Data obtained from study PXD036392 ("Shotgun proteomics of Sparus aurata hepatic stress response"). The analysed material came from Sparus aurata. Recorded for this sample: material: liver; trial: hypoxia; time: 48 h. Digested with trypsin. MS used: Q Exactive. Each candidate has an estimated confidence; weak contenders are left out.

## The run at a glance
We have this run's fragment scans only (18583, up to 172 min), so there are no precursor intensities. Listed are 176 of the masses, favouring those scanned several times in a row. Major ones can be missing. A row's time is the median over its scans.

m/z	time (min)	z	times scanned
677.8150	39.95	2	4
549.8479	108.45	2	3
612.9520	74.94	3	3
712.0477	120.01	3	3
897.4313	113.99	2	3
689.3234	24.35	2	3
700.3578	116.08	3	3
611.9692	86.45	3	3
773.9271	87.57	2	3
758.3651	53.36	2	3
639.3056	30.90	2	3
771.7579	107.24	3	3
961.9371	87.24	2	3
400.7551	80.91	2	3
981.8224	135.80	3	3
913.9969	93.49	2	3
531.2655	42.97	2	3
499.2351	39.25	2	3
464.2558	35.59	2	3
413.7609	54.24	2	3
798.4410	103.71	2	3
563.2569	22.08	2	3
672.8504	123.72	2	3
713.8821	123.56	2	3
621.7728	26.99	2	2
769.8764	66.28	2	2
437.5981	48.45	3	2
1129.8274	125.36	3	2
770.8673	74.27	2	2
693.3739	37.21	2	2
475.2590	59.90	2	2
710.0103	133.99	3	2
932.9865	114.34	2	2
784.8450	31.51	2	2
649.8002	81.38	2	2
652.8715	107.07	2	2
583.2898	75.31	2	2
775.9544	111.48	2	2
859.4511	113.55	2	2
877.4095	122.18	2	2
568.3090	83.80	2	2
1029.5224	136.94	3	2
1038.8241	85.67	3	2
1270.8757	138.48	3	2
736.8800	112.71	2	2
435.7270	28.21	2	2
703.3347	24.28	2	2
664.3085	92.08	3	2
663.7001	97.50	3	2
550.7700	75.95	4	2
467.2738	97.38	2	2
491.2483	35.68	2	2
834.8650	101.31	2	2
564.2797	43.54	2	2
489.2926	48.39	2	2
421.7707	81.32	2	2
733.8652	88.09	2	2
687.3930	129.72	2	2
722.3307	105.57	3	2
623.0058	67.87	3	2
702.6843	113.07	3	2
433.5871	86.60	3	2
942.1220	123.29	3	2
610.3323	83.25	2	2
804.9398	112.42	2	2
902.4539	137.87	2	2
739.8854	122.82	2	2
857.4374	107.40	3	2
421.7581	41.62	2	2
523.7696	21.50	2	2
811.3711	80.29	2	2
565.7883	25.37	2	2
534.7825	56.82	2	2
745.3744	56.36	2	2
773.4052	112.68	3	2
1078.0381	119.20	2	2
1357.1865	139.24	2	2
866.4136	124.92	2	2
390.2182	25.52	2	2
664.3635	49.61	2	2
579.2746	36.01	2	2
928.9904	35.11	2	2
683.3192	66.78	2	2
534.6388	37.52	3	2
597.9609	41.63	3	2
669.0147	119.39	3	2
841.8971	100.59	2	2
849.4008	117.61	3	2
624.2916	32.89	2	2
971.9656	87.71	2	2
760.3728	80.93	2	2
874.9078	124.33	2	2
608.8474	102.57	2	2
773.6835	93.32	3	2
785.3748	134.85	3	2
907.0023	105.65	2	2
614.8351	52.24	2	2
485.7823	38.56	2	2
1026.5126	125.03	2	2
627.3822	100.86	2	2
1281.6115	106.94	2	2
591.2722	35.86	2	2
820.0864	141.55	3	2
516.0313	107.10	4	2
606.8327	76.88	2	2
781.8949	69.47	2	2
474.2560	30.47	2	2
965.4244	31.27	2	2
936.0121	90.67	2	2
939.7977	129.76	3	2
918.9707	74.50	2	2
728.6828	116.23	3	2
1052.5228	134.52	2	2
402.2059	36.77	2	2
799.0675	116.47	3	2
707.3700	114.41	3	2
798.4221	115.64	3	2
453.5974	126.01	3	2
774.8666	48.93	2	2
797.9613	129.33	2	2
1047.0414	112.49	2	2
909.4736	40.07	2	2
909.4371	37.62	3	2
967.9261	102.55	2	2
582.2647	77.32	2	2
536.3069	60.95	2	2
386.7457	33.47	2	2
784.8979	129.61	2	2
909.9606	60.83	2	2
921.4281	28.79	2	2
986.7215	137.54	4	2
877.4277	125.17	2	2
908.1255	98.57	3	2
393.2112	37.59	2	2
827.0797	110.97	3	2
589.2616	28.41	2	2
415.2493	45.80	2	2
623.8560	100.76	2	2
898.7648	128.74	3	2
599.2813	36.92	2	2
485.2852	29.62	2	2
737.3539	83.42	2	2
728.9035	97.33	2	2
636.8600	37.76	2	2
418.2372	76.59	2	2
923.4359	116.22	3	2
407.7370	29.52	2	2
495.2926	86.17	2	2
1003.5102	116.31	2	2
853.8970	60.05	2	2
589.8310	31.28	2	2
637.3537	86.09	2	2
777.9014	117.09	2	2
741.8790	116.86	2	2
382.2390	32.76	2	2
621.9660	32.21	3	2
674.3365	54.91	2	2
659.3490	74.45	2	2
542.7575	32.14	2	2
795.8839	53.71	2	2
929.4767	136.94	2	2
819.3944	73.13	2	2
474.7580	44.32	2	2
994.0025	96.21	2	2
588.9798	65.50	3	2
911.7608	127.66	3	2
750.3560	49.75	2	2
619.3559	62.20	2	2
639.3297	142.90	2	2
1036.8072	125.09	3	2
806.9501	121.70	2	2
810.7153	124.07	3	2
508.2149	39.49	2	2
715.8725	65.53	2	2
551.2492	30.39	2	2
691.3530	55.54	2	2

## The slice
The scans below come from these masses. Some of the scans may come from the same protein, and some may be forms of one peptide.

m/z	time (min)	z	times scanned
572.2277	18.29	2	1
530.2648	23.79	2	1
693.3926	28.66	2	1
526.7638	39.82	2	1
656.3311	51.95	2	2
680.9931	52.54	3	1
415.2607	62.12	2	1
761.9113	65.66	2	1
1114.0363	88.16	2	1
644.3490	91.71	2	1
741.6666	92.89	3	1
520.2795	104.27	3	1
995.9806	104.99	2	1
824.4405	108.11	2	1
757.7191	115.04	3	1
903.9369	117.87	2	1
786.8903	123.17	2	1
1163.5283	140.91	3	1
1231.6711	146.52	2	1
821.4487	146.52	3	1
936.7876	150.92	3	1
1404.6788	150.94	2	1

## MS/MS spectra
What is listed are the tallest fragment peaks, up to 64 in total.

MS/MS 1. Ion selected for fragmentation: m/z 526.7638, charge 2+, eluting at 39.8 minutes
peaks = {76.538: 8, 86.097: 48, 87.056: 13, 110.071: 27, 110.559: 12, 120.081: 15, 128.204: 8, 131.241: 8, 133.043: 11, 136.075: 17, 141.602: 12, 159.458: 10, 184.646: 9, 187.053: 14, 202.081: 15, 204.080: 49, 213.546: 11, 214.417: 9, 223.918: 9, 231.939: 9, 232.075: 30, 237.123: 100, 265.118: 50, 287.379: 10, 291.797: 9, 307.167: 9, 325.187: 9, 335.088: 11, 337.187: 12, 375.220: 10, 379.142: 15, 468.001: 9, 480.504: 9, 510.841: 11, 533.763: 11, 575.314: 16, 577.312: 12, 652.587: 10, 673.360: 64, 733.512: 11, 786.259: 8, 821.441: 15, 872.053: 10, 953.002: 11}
Peak labels: 86.097 imm L/I | 87.056 imm N | 120.081 imm F | 133.043 a1 | 204.080 a2 | 232.075 b2 | 379.142 b3 | 575.314 y5 | 821.441 y7
Ranking:
#1 C[Carbamidomethyl]AFVSNLNK (90%)
Protein: Fatty acid synthase (FASN, A0A671VHI6)

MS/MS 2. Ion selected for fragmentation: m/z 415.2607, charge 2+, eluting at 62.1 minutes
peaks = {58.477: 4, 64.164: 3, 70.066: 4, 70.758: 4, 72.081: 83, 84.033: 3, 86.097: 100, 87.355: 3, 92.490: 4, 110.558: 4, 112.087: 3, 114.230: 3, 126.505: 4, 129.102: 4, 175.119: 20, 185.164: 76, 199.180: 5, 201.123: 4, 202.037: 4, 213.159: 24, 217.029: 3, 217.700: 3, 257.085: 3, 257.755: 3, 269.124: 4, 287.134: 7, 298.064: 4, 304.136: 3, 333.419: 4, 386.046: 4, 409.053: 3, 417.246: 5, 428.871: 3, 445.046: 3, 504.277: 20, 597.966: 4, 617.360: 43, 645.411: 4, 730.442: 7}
Peak labels: 72.081 imm V | 86.097 imm L/I | 112.087 imm R-17 | 175.119 y1 | 185.164 a2 | 201.123 int. LS | 213.159 b2 | 287.134 y2-17 | 417.246 y3 | 504.277 y4 | 617.360 y5 | 730.442 y6
Ranking:
#1 VLLSLER (95%)
Protein: Fatty acid synthase (FASN, A0A671VHI6)

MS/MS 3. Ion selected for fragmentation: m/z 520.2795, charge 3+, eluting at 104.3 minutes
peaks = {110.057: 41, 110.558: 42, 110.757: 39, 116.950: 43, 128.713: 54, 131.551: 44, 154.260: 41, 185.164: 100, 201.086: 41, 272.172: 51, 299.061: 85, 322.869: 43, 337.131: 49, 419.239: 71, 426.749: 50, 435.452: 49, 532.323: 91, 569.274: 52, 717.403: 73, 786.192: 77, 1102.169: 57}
Peak labels: 185.164 a2 | 272.172 y2 | 419.239 y3 | 532.323 y4 | 717.403 y6
Ranking:
#1 VLEALSNDGQLFPR (90%)
Protein: Fatty acid synthase (FASN, A0A671VHI6)

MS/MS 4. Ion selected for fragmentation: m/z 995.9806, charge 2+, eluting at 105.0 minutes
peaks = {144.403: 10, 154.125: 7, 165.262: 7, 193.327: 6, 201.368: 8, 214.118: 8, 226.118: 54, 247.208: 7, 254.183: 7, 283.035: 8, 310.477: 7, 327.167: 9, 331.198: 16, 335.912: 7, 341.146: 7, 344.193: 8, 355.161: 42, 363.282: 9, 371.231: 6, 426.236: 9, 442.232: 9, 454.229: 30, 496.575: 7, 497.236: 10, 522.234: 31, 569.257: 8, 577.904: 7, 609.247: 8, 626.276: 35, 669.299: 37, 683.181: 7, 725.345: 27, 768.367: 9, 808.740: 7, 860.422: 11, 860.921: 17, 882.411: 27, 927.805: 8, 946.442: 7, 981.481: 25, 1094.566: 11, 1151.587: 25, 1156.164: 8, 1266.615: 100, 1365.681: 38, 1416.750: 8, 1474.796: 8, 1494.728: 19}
Peak labels: 214.118 int. VN | 226.118 int. PQ | 341.146 int. DPQ | 344.193 y3-18 | 355.161 int. PQE | 454.229 int. PQEV | 497.236 b5 | 522.234 y4 | 569.257 int. PQEVN[Deamidated] | 609.247 b6-17 | 626.276 b6 | 669.299 y5 | 725.345 b7 | 768.367 y6 | 860.422 y15^2 | 860.921 y15^2 M+1 | 882.411 y7 | 946.442 y17^2 | 981.481 y8 | 1094.566 y9 | 1151.587 y10 | 1266.615 y11 | 1365.681 y12 | 1494.728 y13
Ranking:
#1 VGDPQEVN[Deamidated]GIVNVFC[Carbamidomethyl]QSK (99%)
Protein: Fatty acid synthase (FASN, A0A671VHI6)

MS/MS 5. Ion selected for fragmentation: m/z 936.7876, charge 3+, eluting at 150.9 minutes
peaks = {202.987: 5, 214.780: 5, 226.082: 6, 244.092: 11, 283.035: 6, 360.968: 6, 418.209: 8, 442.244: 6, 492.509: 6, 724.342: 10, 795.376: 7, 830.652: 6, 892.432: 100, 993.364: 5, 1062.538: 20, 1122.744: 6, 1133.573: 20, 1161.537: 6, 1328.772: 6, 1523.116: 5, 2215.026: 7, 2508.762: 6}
Peak labels: 226.082 b2-18 | 244.092 b2 | 418.209 y3-17 | 724.342 y6 | 795.376 y7 | 892.432 y8 | 1062.538 y10 | 1133.573 y11
Ranking:
#1 ENTADDNFLSLLNEVAGIPAASMPYR (60%)
Protein: Fatty acid synthase (FASN, A0A671VHI6), if the peptide is right

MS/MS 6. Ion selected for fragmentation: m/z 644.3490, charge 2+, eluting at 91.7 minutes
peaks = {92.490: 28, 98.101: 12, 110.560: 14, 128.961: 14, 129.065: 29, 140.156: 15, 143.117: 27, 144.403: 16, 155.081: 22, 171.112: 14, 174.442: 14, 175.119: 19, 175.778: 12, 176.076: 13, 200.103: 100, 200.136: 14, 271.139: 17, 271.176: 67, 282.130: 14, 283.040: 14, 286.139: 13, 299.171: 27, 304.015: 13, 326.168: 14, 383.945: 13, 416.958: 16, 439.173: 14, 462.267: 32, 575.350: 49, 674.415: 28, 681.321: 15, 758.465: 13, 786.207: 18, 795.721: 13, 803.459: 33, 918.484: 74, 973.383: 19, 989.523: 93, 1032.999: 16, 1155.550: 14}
Peak labels: 129.065 b2 | 143.117 int. AV-28 | 171.112 int. AV | 175.119 y1 | 200.103 b3 | 271.176 y2-17 | 286.139 int. VAD | 299.171 b4 | 462.267 y4 | 575.350 y5 | 674.415 y6 | 803.459 y7 | 918.484 y8 | 989.523 y9
Ranking:
#1 AGAVADEVLSSIR (99%)
Protein: Bile salt export pump (ABCB11, A0A671Y7U9)

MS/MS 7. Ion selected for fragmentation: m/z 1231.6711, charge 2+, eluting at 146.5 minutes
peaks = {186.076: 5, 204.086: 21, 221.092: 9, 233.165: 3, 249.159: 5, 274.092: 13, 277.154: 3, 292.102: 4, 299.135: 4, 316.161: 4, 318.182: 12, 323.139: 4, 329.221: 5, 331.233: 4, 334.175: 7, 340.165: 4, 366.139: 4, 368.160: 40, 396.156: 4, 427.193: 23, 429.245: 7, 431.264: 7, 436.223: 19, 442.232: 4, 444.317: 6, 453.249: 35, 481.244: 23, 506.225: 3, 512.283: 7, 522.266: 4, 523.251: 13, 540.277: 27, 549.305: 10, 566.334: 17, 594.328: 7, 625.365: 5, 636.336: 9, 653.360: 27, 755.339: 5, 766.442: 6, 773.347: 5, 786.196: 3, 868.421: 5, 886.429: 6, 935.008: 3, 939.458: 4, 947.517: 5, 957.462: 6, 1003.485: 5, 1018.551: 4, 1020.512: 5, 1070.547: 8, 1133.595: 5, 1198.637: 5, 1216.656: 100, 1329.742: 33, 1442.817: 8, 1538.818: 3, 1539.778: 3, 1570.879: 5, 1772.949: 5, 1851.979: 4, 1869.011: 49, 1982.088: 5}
Peak labels: 221.092 b2 | 299.135 int. PSN | 318.182 int. GFI | 331.233 y3 | 340.165 a3 | 368.160 b3 | 427.193 int. PSNQ | 431.264 int. GFIL | 444.317 y4 | 453.249 a4 | 481.244 b4 | 540.277 int. PSNQI | 566.334 a5 | 594.328 b5 | 653.360 int. PSNQII | 935.008 y17^2 | 947.517 y8 | 1003.485 b9-17 | 1018.551 y9 | 1020.512 b9 | 1133.595 b10 | 1198.637 y11-18 | 1216.656 y11 | 1329.742 y12 | 1442.817 y13 | 1570.879 y14 | 1851.979 y17-17 | 1869.011 y17 | 1982.088 y18
Ranking:
#1 YGFILPSNQIIPTASETWLALK (99%)
Protein: Carboxypeptidase A4 (CPA2, A0A671TW43)

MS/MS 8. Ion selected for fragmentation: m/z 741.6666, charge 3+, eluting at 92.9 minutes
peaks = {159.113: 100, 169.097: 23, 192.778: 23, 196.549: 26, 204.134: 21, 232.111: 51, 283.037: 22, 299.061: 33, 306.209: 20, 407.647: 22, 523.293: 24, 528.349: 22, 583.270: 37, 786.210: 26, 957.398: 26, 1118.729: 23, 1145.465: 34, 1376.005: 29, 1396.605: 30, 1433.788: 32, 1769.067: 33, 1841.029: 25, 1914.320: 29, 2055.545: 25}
Peak labels: 159.113 a2 | 169.097 b2-18 | 204.134 y2 | 583.270 y5 | 957.398 y8 | 1145.465 y10
Ranking:
#1 SVC[Carbamidomethyl]VDPAVHLGMVC[Carbamidomethyl]DYTDGK (60%)
Protein: Fatty acid synthase (FASN, A0A671VHI6), if the peptide is right

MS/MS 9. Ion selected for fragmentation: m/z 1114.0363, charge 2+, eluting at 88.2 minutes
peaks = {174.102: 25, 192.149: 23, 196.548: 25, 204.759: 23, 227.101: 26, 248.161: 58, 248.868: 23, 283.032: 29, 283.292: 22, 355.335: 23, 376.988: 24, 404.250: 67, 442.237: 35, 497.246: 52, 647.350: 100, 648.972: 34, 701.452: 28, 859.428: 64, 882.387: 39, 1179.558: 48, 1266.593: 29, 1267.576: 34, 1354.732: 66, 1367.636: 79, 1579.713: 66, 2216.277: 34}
Peak labels: none
Ranking: no reliable match

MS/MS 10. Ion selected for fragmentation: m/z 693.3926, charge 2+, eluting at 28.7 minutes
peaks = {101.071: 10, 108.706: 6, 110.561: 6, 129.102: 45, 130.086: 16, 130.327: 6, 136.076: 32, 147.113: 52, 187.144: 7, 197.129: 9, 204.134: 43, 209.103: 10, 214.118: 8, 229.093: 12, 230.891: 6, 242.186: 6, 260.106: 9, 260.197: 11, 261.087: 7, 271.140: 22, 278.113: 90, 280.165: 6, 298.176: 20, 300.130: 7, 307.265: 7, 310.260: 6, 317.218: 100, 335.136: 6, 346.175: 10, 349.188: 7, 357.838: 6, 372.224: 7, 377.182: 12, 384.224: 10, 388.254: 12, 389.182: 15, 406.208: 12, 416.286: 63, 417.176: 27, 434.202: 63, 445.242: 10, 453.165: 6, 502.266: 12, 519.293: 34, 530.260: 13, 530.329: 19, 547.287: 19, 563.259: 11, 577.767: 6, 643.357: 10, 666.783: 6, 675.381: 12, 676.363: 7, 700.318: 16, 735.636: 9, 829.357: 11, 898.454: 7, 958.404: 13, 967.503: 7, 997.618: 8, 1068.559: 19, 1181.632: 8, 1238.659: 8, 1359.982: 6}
Peak labels: 101.071 imm Q | 129.102 y1-18 | 130.086 y1-17 | 147.113 y1 | 204.134 y2 | 260.106 b2 | 317.218 y3 | 388.254 y4 | 643.357 y12^2 | 898.454 b8 | 997.618 y10 | 1068.559 b10 | 1181.632 b11 | 1238.659 b12
Ranking:
#1 VC[Carbamidomethyl]QASRPVVALGK via the M+1 peak (98%)
Protein: Enoyl-CoA hydratase domain-containing protein 3, mitochondrial (ECHDC3, A0A671XYS3)

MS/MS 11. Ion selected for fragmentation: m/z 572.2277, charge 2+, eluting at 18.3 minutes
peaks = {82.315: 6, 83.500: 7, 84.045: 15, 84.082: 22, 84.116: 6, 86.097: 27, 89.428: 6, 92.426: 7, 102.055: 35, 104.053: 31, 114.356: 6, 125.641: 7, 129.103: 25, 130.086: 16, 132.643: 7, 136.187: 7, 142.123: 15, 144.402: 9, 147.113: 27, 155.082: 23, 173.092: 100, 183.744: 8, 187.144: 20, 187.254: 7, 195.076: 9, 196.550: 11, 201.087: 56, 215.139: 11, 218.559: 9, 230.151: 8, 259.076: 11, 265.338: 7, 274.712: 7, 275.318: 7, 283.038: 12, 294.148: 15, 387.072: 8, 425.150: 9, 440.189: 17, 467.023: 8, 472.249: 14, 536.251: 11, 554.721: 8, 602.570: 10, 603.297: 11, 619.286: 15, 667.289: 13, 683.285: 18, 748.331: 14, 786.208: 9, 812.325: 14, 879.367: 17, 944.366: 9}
Peak labels: 84.045 imm E-18 | 84.082 imm K-17 | 102.055 imm E | 104.053 imm M | 129.103 y1-18 | 130.086 y1-17 | 147.113 y1 | 173.092 a2 | 201.087 b2 | 230.151 y2-64 | 294.148 y2 | 472.249 y4-64 | 536.251 y4 | 619.286 y5-64 | 683.285 y5 | 748.331 y6-64 | 812.325 y6 | 879.367 y7-64
Ranking:
#1 AEMEM[Oxidation]NQM[Oxidation]K (95%)
Protein: Carboxypeptidase A4 (CPA2, A0A671TW43)

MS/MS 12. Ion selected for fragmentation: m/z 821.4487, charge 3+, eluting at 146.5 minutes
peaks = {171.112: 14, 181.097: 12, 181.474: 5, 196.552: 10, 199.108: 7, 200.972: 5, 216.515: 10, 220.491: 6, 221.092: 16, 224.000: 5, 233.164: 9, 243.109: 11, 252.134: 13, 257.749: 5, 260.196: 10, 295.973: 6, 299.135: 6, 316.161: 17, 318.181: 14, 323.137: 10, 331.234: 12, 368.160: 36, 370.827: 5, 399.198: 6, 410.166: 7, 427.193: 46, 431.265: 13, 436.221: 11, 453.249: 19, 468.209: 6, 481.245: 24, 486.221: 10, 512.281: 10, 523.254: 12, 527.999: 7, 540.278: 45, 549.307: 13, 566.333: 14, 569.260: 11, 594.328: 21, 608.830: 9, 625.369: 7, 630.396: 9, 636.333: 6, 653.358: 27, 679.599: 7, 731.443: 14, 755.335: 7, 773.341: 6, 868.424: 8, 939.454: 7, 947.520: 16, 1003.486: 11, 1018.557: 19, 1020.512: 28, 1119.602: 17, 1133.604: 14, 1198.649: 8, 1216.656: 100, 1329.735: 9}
The same neutral mass as scan 7, in a different charge state and at about the same time. Shared peaks include scan 7's b5, b9, b10, y3, y8, y9, y11 and y12.
Peak labels: 171.112 int. PT-28 | 181.097 int. PT-18 | 199.108 int. PT | 221.092 b2 | 243.109 int. NQ | 260.196 y2 | 299.135 int. PSN | 318.181 int. GFI | 331.234 y3 | 368.160 b3 | 427.193 int. PSNQ | 431.265 int. GFIL | 453.249 a4 | 481.245 b4 | 486.221 int. PTASE | 540.278 int. PSNQI | 566.333 a5 | 594.328 b5 | 608.830 y11^2 | 630.396 y5 | 653.358 int. PSNQII | 731.443 y6 | 947.520 y8 | 1003.486 b9-17 | 1018.557 y9 | 1020.512 b9 | 1119.602 y10 | 1133.604 b10 | 1198.649 y11-18 | 1216.656 y11 | 1329.735 y12
Ranking:
#1 YGFILPSNQIIPTASETWLALK (99%)
Protein: Carboxypeptidase A4 (CPA2, A0A671TW43)

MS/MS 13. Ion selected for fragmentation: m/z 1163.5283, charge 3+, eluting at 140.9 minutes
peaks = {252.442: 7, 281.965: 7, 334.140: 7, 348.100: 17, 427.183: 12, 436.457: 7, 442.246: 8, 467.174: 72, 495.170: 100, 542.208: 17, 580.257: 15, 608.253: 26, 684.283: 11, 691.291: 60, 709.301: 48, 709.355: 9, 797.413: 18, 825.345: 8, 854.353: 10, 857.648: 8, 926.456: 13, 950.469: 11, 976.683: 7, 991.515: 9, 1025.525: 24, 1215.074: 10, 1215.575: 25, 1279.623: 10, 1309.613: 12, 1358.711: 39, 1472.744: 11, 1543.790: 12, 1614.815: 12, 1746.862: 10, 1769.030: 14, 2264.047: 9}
Peak labels: 348.100 b3 | 427.183 int. PEEA | 467.174 a4 | 495.170 b4 | 542.208 int. PEEAD | 580.257 a5 | 608.253 b5 | 691.291 b6-18 | 709.301 b6 | 797.413 y7 | 854.353 b7-18 | 926.456 y8 | 1025.525 y9 | 1215.074 y23^2 | 1215.575 y23^2 M+1 | 1358.711 y12 | 1472.744 y13 | 1543.790 y14 | 1614.815 y15
Ranking:
#1 C[Pyro-carbamidomethyl]FGFITYSTPEEADAAMAANPHVVEGHDVELK (40%)
Protein: RRM domain-containing protein (A0A671Y6Y4), if the peptide is right

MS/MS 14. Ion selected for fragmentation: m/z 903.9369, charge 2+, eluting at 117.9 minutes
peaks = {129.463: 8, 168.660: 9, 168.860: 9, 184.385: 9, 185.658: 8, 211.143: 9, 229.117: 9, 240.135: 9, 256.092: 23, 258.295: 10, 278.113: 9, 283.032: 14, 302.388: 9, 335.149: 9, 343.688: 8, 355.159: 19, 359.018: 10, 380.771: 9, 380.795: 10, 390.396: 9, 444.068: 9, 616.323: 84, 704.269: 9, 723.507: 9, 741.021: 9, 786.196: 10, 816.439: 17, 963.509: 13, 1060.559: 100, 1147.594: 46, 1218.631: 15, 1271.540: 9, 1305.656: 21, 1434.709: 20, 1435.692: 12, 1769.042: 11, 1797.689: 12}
Peak labels: 211.143 int. IP | 229.117 int. VE | 256.092 b3-18 | 335.149 y2 | 355.159 b4-18 | 616.323 y5 | 816.439 y7 | 963.509 y8 | 1060.559 y9 | 1147.594 y10 | 1218.631 y11 | 1305.656 y12 | 1434.709 y13
Ranking:
#1 DASVESASPFSIPAIC[Carbamidomethyl]R (99%)
Protein: Fatty acid synthase (FASN, A0A671VHI6)

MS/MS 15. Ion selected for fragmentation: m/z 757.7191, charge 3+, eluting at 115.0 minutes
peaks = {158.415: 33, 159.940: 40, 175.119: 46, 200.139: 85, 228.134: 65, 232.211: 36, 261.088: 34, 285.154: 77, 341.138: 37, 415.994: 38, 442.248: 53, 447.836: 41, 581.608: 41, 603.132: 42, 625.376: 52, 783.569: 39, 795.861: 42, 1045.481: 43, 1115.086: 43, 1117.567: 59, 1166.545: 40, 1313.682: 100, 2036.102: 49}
Peak labels: 175.119 y1 | 200.139 a2 | 228.134 b2 | 261.088 int. ME | 285.154 b3 | 625.376 y5 | 1117.567 y9 | 1313.682 y11
Ranking:
#1 NLGVVMENTPVTFEDVTIHR (90%)
Protein: Fatty acid synthase (FASN, A0A671VHI6)

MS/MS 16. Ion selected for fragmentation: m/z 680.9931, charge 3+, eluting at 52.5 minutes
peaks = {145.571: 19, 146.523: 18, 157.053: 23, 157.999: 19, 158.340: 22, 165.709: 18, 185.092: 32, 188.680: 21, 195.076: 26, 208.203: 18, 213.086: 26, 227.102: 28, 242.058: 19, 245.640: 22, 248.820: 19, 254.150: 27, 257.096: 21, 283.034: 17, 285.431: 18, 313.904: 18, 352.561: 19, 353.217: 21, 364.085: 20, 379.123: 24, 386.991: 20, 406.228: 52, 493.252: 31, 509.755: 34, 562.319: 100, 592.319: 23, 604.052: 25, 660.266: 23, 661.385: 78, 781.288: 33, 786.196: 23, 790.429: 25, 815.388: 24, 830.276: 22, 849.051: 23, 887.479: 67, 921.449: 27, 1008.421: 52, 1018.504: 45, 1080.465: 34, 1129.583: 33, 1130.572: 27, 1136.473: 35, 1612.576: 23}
Peak labels: 213.086 b2-18 | 406.228 y4 | 562.319 y6 | 661.385 y7 | 781.288 b7-18 | 790.429 y8 | 887.479 y9 | 1008.421 b9-18 | 1129.583 y12 | 1136.473 b11-18
Ranking:
#1 ETDC[Carbamidomethyl]GVHINAGPEVGVASTK (90%)
Protein: glutamine--fructose-6-phosphate transaminase (isomerizing) (GFPT1, A0A671UJ77)

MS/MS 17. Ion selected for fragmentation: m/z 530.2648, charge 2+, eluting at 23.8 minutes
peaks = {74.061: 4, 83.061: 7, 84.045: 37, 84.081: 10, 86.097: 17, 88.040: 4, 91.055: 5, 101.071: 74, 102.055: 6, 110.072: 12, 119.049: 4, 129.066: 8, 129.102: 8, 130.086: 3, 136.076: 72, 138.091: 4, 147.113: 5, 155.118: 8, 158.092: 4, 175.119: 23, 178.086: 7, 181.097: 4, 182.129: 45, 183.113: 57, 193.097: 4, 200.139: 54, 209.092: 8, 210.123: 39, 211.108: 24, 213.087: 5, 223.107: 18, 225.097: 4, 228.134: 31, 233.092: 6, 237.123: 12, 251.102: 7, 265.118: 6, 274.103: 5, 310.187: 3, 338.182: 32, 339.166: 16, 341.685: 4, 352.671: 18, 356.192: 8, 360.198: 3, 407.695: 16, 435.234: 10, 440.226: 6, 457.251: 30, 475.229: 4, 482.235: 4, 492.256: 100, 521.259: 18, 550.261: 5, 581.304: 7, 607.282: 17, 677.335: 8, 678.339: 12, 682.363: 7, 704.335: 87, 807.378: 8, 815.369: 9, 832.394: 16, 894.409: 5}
Peak labels: 84.045 imm Q-17 | 88.040 imm D | 101.071 a1 | 136.076 imm Y | 158.092 y1-17 | 175.119 y1 | 200.139 a2 | 210.123 b2-18 | 211.108 b2-17 | 213.087 int. PD | 228.134 b2 | 338.182 y2 | 339.166 b3-17 | 352.671 y6^2 | 356.192 b3 | 407.695 y7-18^2 | 435.234 y3 | 475.229 y4-17 | 492.256 y4 | 521.259 p-18^2 | 550.261 b5-18 | 607.282 y5 | 704.335 y6 | 815.369 y7-17 | 832.394 y7
Ranking:
#1 QVQPDGPYR (99%)
Protein: Fatty acid synthase (FASN, A0A671VHI6)

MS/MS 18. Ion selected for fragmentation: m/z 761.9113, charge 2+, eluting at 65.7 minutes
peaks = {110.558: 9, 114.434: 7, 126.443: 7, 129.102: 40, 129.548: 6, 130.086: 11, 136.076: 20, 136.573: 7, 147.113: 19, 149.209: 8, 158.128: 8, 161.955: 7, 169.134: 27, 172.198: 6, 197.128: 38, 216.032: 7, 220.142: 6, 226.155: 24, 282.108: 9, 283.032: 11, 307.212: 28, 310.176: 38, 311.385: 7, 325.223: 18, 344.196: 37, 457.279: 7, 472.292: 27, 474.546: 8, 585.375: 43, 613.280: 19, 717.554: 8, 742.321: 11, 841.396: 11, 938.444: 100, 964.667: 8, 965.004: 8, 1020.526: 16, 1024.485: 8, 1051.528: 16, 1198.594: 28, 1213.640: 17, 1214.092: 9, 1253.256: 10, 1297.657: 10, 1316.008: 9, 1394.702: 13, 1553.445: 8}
Peak labels: 129.102 y1-18 | 130.086 y1-17 | 136.076 imm Y | 147.113 y1 | 169.134 int. PV-28 | 197.128 int. PV | 226.155 b2 | 307.212 b3-18 | 310.176 y2 | 325.223 b3 | 344.196 int. PVF | 457.279 int. PVFL | 472.292 b4 | 585.375 b5 | 613.280 y5 | 742.321 y6 | 841.396 y7 | 938.444 y8 | 1051.528 y9 | 1198.594 y10 | 1213.640 b11 | 1297.657 y11 | 1394.702 y12
Ranking:
#1 KPVFLPVESTDYK (99%)
Protein: Fatty acid synthase (FASN, A0A671VHI6)

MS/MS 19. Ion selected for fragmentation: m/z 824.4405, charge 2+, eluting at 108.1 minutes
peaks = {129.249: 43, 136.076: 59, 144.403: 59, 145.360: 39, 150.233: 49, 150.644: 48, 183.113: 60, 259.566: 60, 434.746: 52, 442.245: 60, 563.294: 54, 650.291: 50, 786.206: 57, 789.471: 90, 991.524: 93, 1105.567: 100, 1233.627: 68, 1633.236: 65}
Peak labels: 183.113 b2-18 | 563.294 y5 | 789.471 y7 | 991.524 y9 | 1105.567 y10 | 1233.627 y11
Ranking:
#1 LSTIQNSDIIAVMSR (90%)
Protein: Bile salt export pump (ABCB11, A0A671Y7U9)

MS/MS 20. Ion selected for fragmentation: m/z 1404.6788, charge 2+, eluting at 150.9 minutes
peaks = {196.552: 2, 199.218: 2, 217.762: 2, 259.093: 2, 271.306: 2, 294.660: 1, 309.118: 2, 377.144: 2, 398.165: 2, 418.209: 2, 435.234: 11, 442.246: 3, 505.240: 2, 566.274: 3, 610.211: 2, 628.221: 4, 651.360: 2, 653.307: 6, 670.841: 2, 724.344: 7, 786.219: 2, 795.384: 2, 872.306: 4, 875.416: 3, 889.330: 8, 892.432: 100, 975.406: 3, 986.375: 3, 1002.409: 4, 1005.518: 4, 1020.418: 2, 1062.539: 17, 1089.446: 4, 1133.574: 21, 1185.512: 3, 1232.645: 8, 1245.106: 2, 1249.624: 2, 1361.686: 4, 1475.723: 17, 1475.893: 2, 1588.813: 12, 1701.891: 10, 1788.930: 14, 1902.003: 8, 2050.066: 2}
Peak labels: 377.144 int. DNF | 398.165 b4-18 | 418.209 y3-17 | 435.234 y3 | 566.274 y4 | 628.221 b6-18 | 653.307 y5 | 724.344 y6 | 795.384 y7 | 889.330 b8-18 | 892.432 y8 | 1002.409 b9-18 | 1005.518 y9 | 1020.418 b9 | 1062.539 y10 | 1089.446 b10-18 | 1133.574 y11 | 1232.645 y12 | 1361.686 y13 | 1475.723 y14 | 1588.813 y15 | 1701.891 y16 | 1788.930 y17 | 1902.003 y18
Ranking:
#1 ENTADDNFLSLLNEVAGIPAASMPYR (99%)
Protein: Fatty acid synthase (FASN, A0A671VHI6)

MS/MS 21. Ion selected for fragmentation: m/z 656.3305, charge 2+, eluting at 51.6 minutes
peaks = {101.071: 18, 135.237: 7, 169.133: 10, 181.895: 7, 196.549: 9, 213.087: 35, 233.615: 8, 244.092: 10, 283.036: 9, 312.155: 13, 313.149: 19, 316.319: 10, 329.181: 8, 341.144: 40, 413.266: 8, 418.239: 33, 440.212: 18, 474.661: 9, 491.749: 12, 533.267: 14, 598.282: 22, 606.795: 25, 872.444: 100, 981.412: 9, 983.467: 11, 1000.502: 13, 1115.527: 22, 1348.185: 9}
Peak labels: 101.071 imm Q | 169.133 a2 | 213.087 int. PD | 244.092 int. DQ | 312.155 b3 | 341.144 int. PDQ | 418.239 y4 | 440.212 b4 | 491.749 y9-18^2 | 533.267 y5 | 598.282 y11-17^2 | 606.795 y11^2 | 872.444 y8 | 983.467 y9-17 | 1000.502 y9 | 1115.527 y10
Ranking:
#1 VPDQPELDSVGR (99%)
Protein: Carboxypeptidase A4 (CPA2, A0A671TW43)

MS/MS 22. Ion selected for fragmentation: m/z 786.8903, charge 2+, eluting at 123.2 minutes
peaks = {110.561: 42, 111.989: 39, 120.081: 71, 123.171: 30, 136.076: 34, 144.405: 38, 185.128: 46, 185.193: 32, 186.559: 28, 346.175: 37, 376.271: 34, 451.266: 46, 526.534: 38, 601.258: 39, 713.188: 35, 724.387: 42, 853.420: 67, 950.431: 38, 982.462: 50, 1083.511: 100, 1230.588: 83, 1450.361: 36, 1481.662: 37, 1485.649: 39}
Peak labels: 120.081 imm F | 136.076 imm Y | 185.128 b2 | 451.266 y3 | 724.387 y6 | 853.420 y7 | 982.462 y8 | 1083.511 y9 | 1230.588 y10
Ranking:
#1 LASAFTEEMAALYR (99%)
Protein: Signal recognition particle subunit SRP68 (SRP68, A0A671YGS2)

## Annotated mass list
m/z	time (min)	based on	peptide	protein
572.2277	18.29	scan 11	AEMEM[Oxidation]NQM[Oxidation]K	CPA2
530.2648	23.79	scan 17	QVQPDGPYR	FASN
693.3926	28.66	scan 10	VC[Carbamidomethyl]QASRPVVALGK via the M+1 peak	ECHDC3
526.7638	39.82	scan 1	C[Carbamidomethyl]AFVSNLNK	FASN
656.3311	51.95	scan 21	VPDQPELDSVGR	CPA2
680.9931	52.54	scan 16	ETDC[Carbamidomethyl]GVHINAGPEVGVASTK	GFPT1
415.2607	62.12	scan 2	VLLSLER	FASN
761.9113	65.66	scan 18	KPVFLPVESTDYK	FASN
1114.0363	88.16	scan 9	not assigned	-
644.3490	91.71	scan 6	AGAVADEVLSSIR	ABCB11
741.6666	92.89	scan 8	SVC[Carbamidomethyl]VDPAVHLGMVC[Carbamidomethyl]DYTDGK (uncertain)	FASN, if the peptide is right
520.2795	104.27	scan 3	VLEALSNDGQLFPR	FASN
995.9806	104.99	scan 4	VGDPQEVN[Deamidated]GIVNVFC[Carbamidomethyl]QSK	FASN
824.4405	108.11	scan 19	LSTIQNSDIIAVMSR	ABCB11
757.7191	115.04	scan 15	NLGVVMENTPVTFEDVTIHR	FASN
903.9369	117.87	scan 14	DASVESASPFSIPAIC[Carbamidomethyl]R	FASN
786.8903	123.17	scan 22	LASAFTEEMAALYR	SRP68
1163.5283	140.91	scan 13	C[Pyro-carbamidomethyl]FGFITYSTPEEADAAMAANPHVVEGHDVELK (only a guess)	RRM domain-containing protein (A0A671Y6Y4), if the peptide is right
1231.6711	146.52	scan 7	YGFILPSNQIIPTASETWLALK	CPA2
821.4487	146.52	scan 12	YGFILPSNQIIPTASETWLALK	CPA2
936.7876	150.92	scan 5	ENTADDNFLSLLNEVAGIPAASMPYR (uncertain)	FASN, if the peptide is right
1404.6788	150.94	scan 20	ENTADDNFLSLLNEVAGIPAASMPYR	FASN

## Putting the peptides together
- Scans 1, 2, 3, 4, 14, 15, 17, 18 and 20: 9 peptides of Fatty acid synthase (FASN, A0A671VHI6). These scans cover residues 299-316, 344-350, 443-468, 881-900, 1228-1241, 1402-1414, 1460-1468, 1851-1867 and 2280-2288 of its 2493 residues. Scans 5 and 8 may belong here too.
- Scans 6 and 19: 2 peptides of Bile salt export pump (ABCB11, A0A671Y7U9). These scans cover residues 302-314 and 1309-1323 of its 1353 residues.
- Scans 7, 11, 12 and 21: 3 peptides of Carboxypeptidase A4 (CPA2, A0A671TW43). These scans cover residues 135-143, 356-367 and 420-441 of its 452 residues.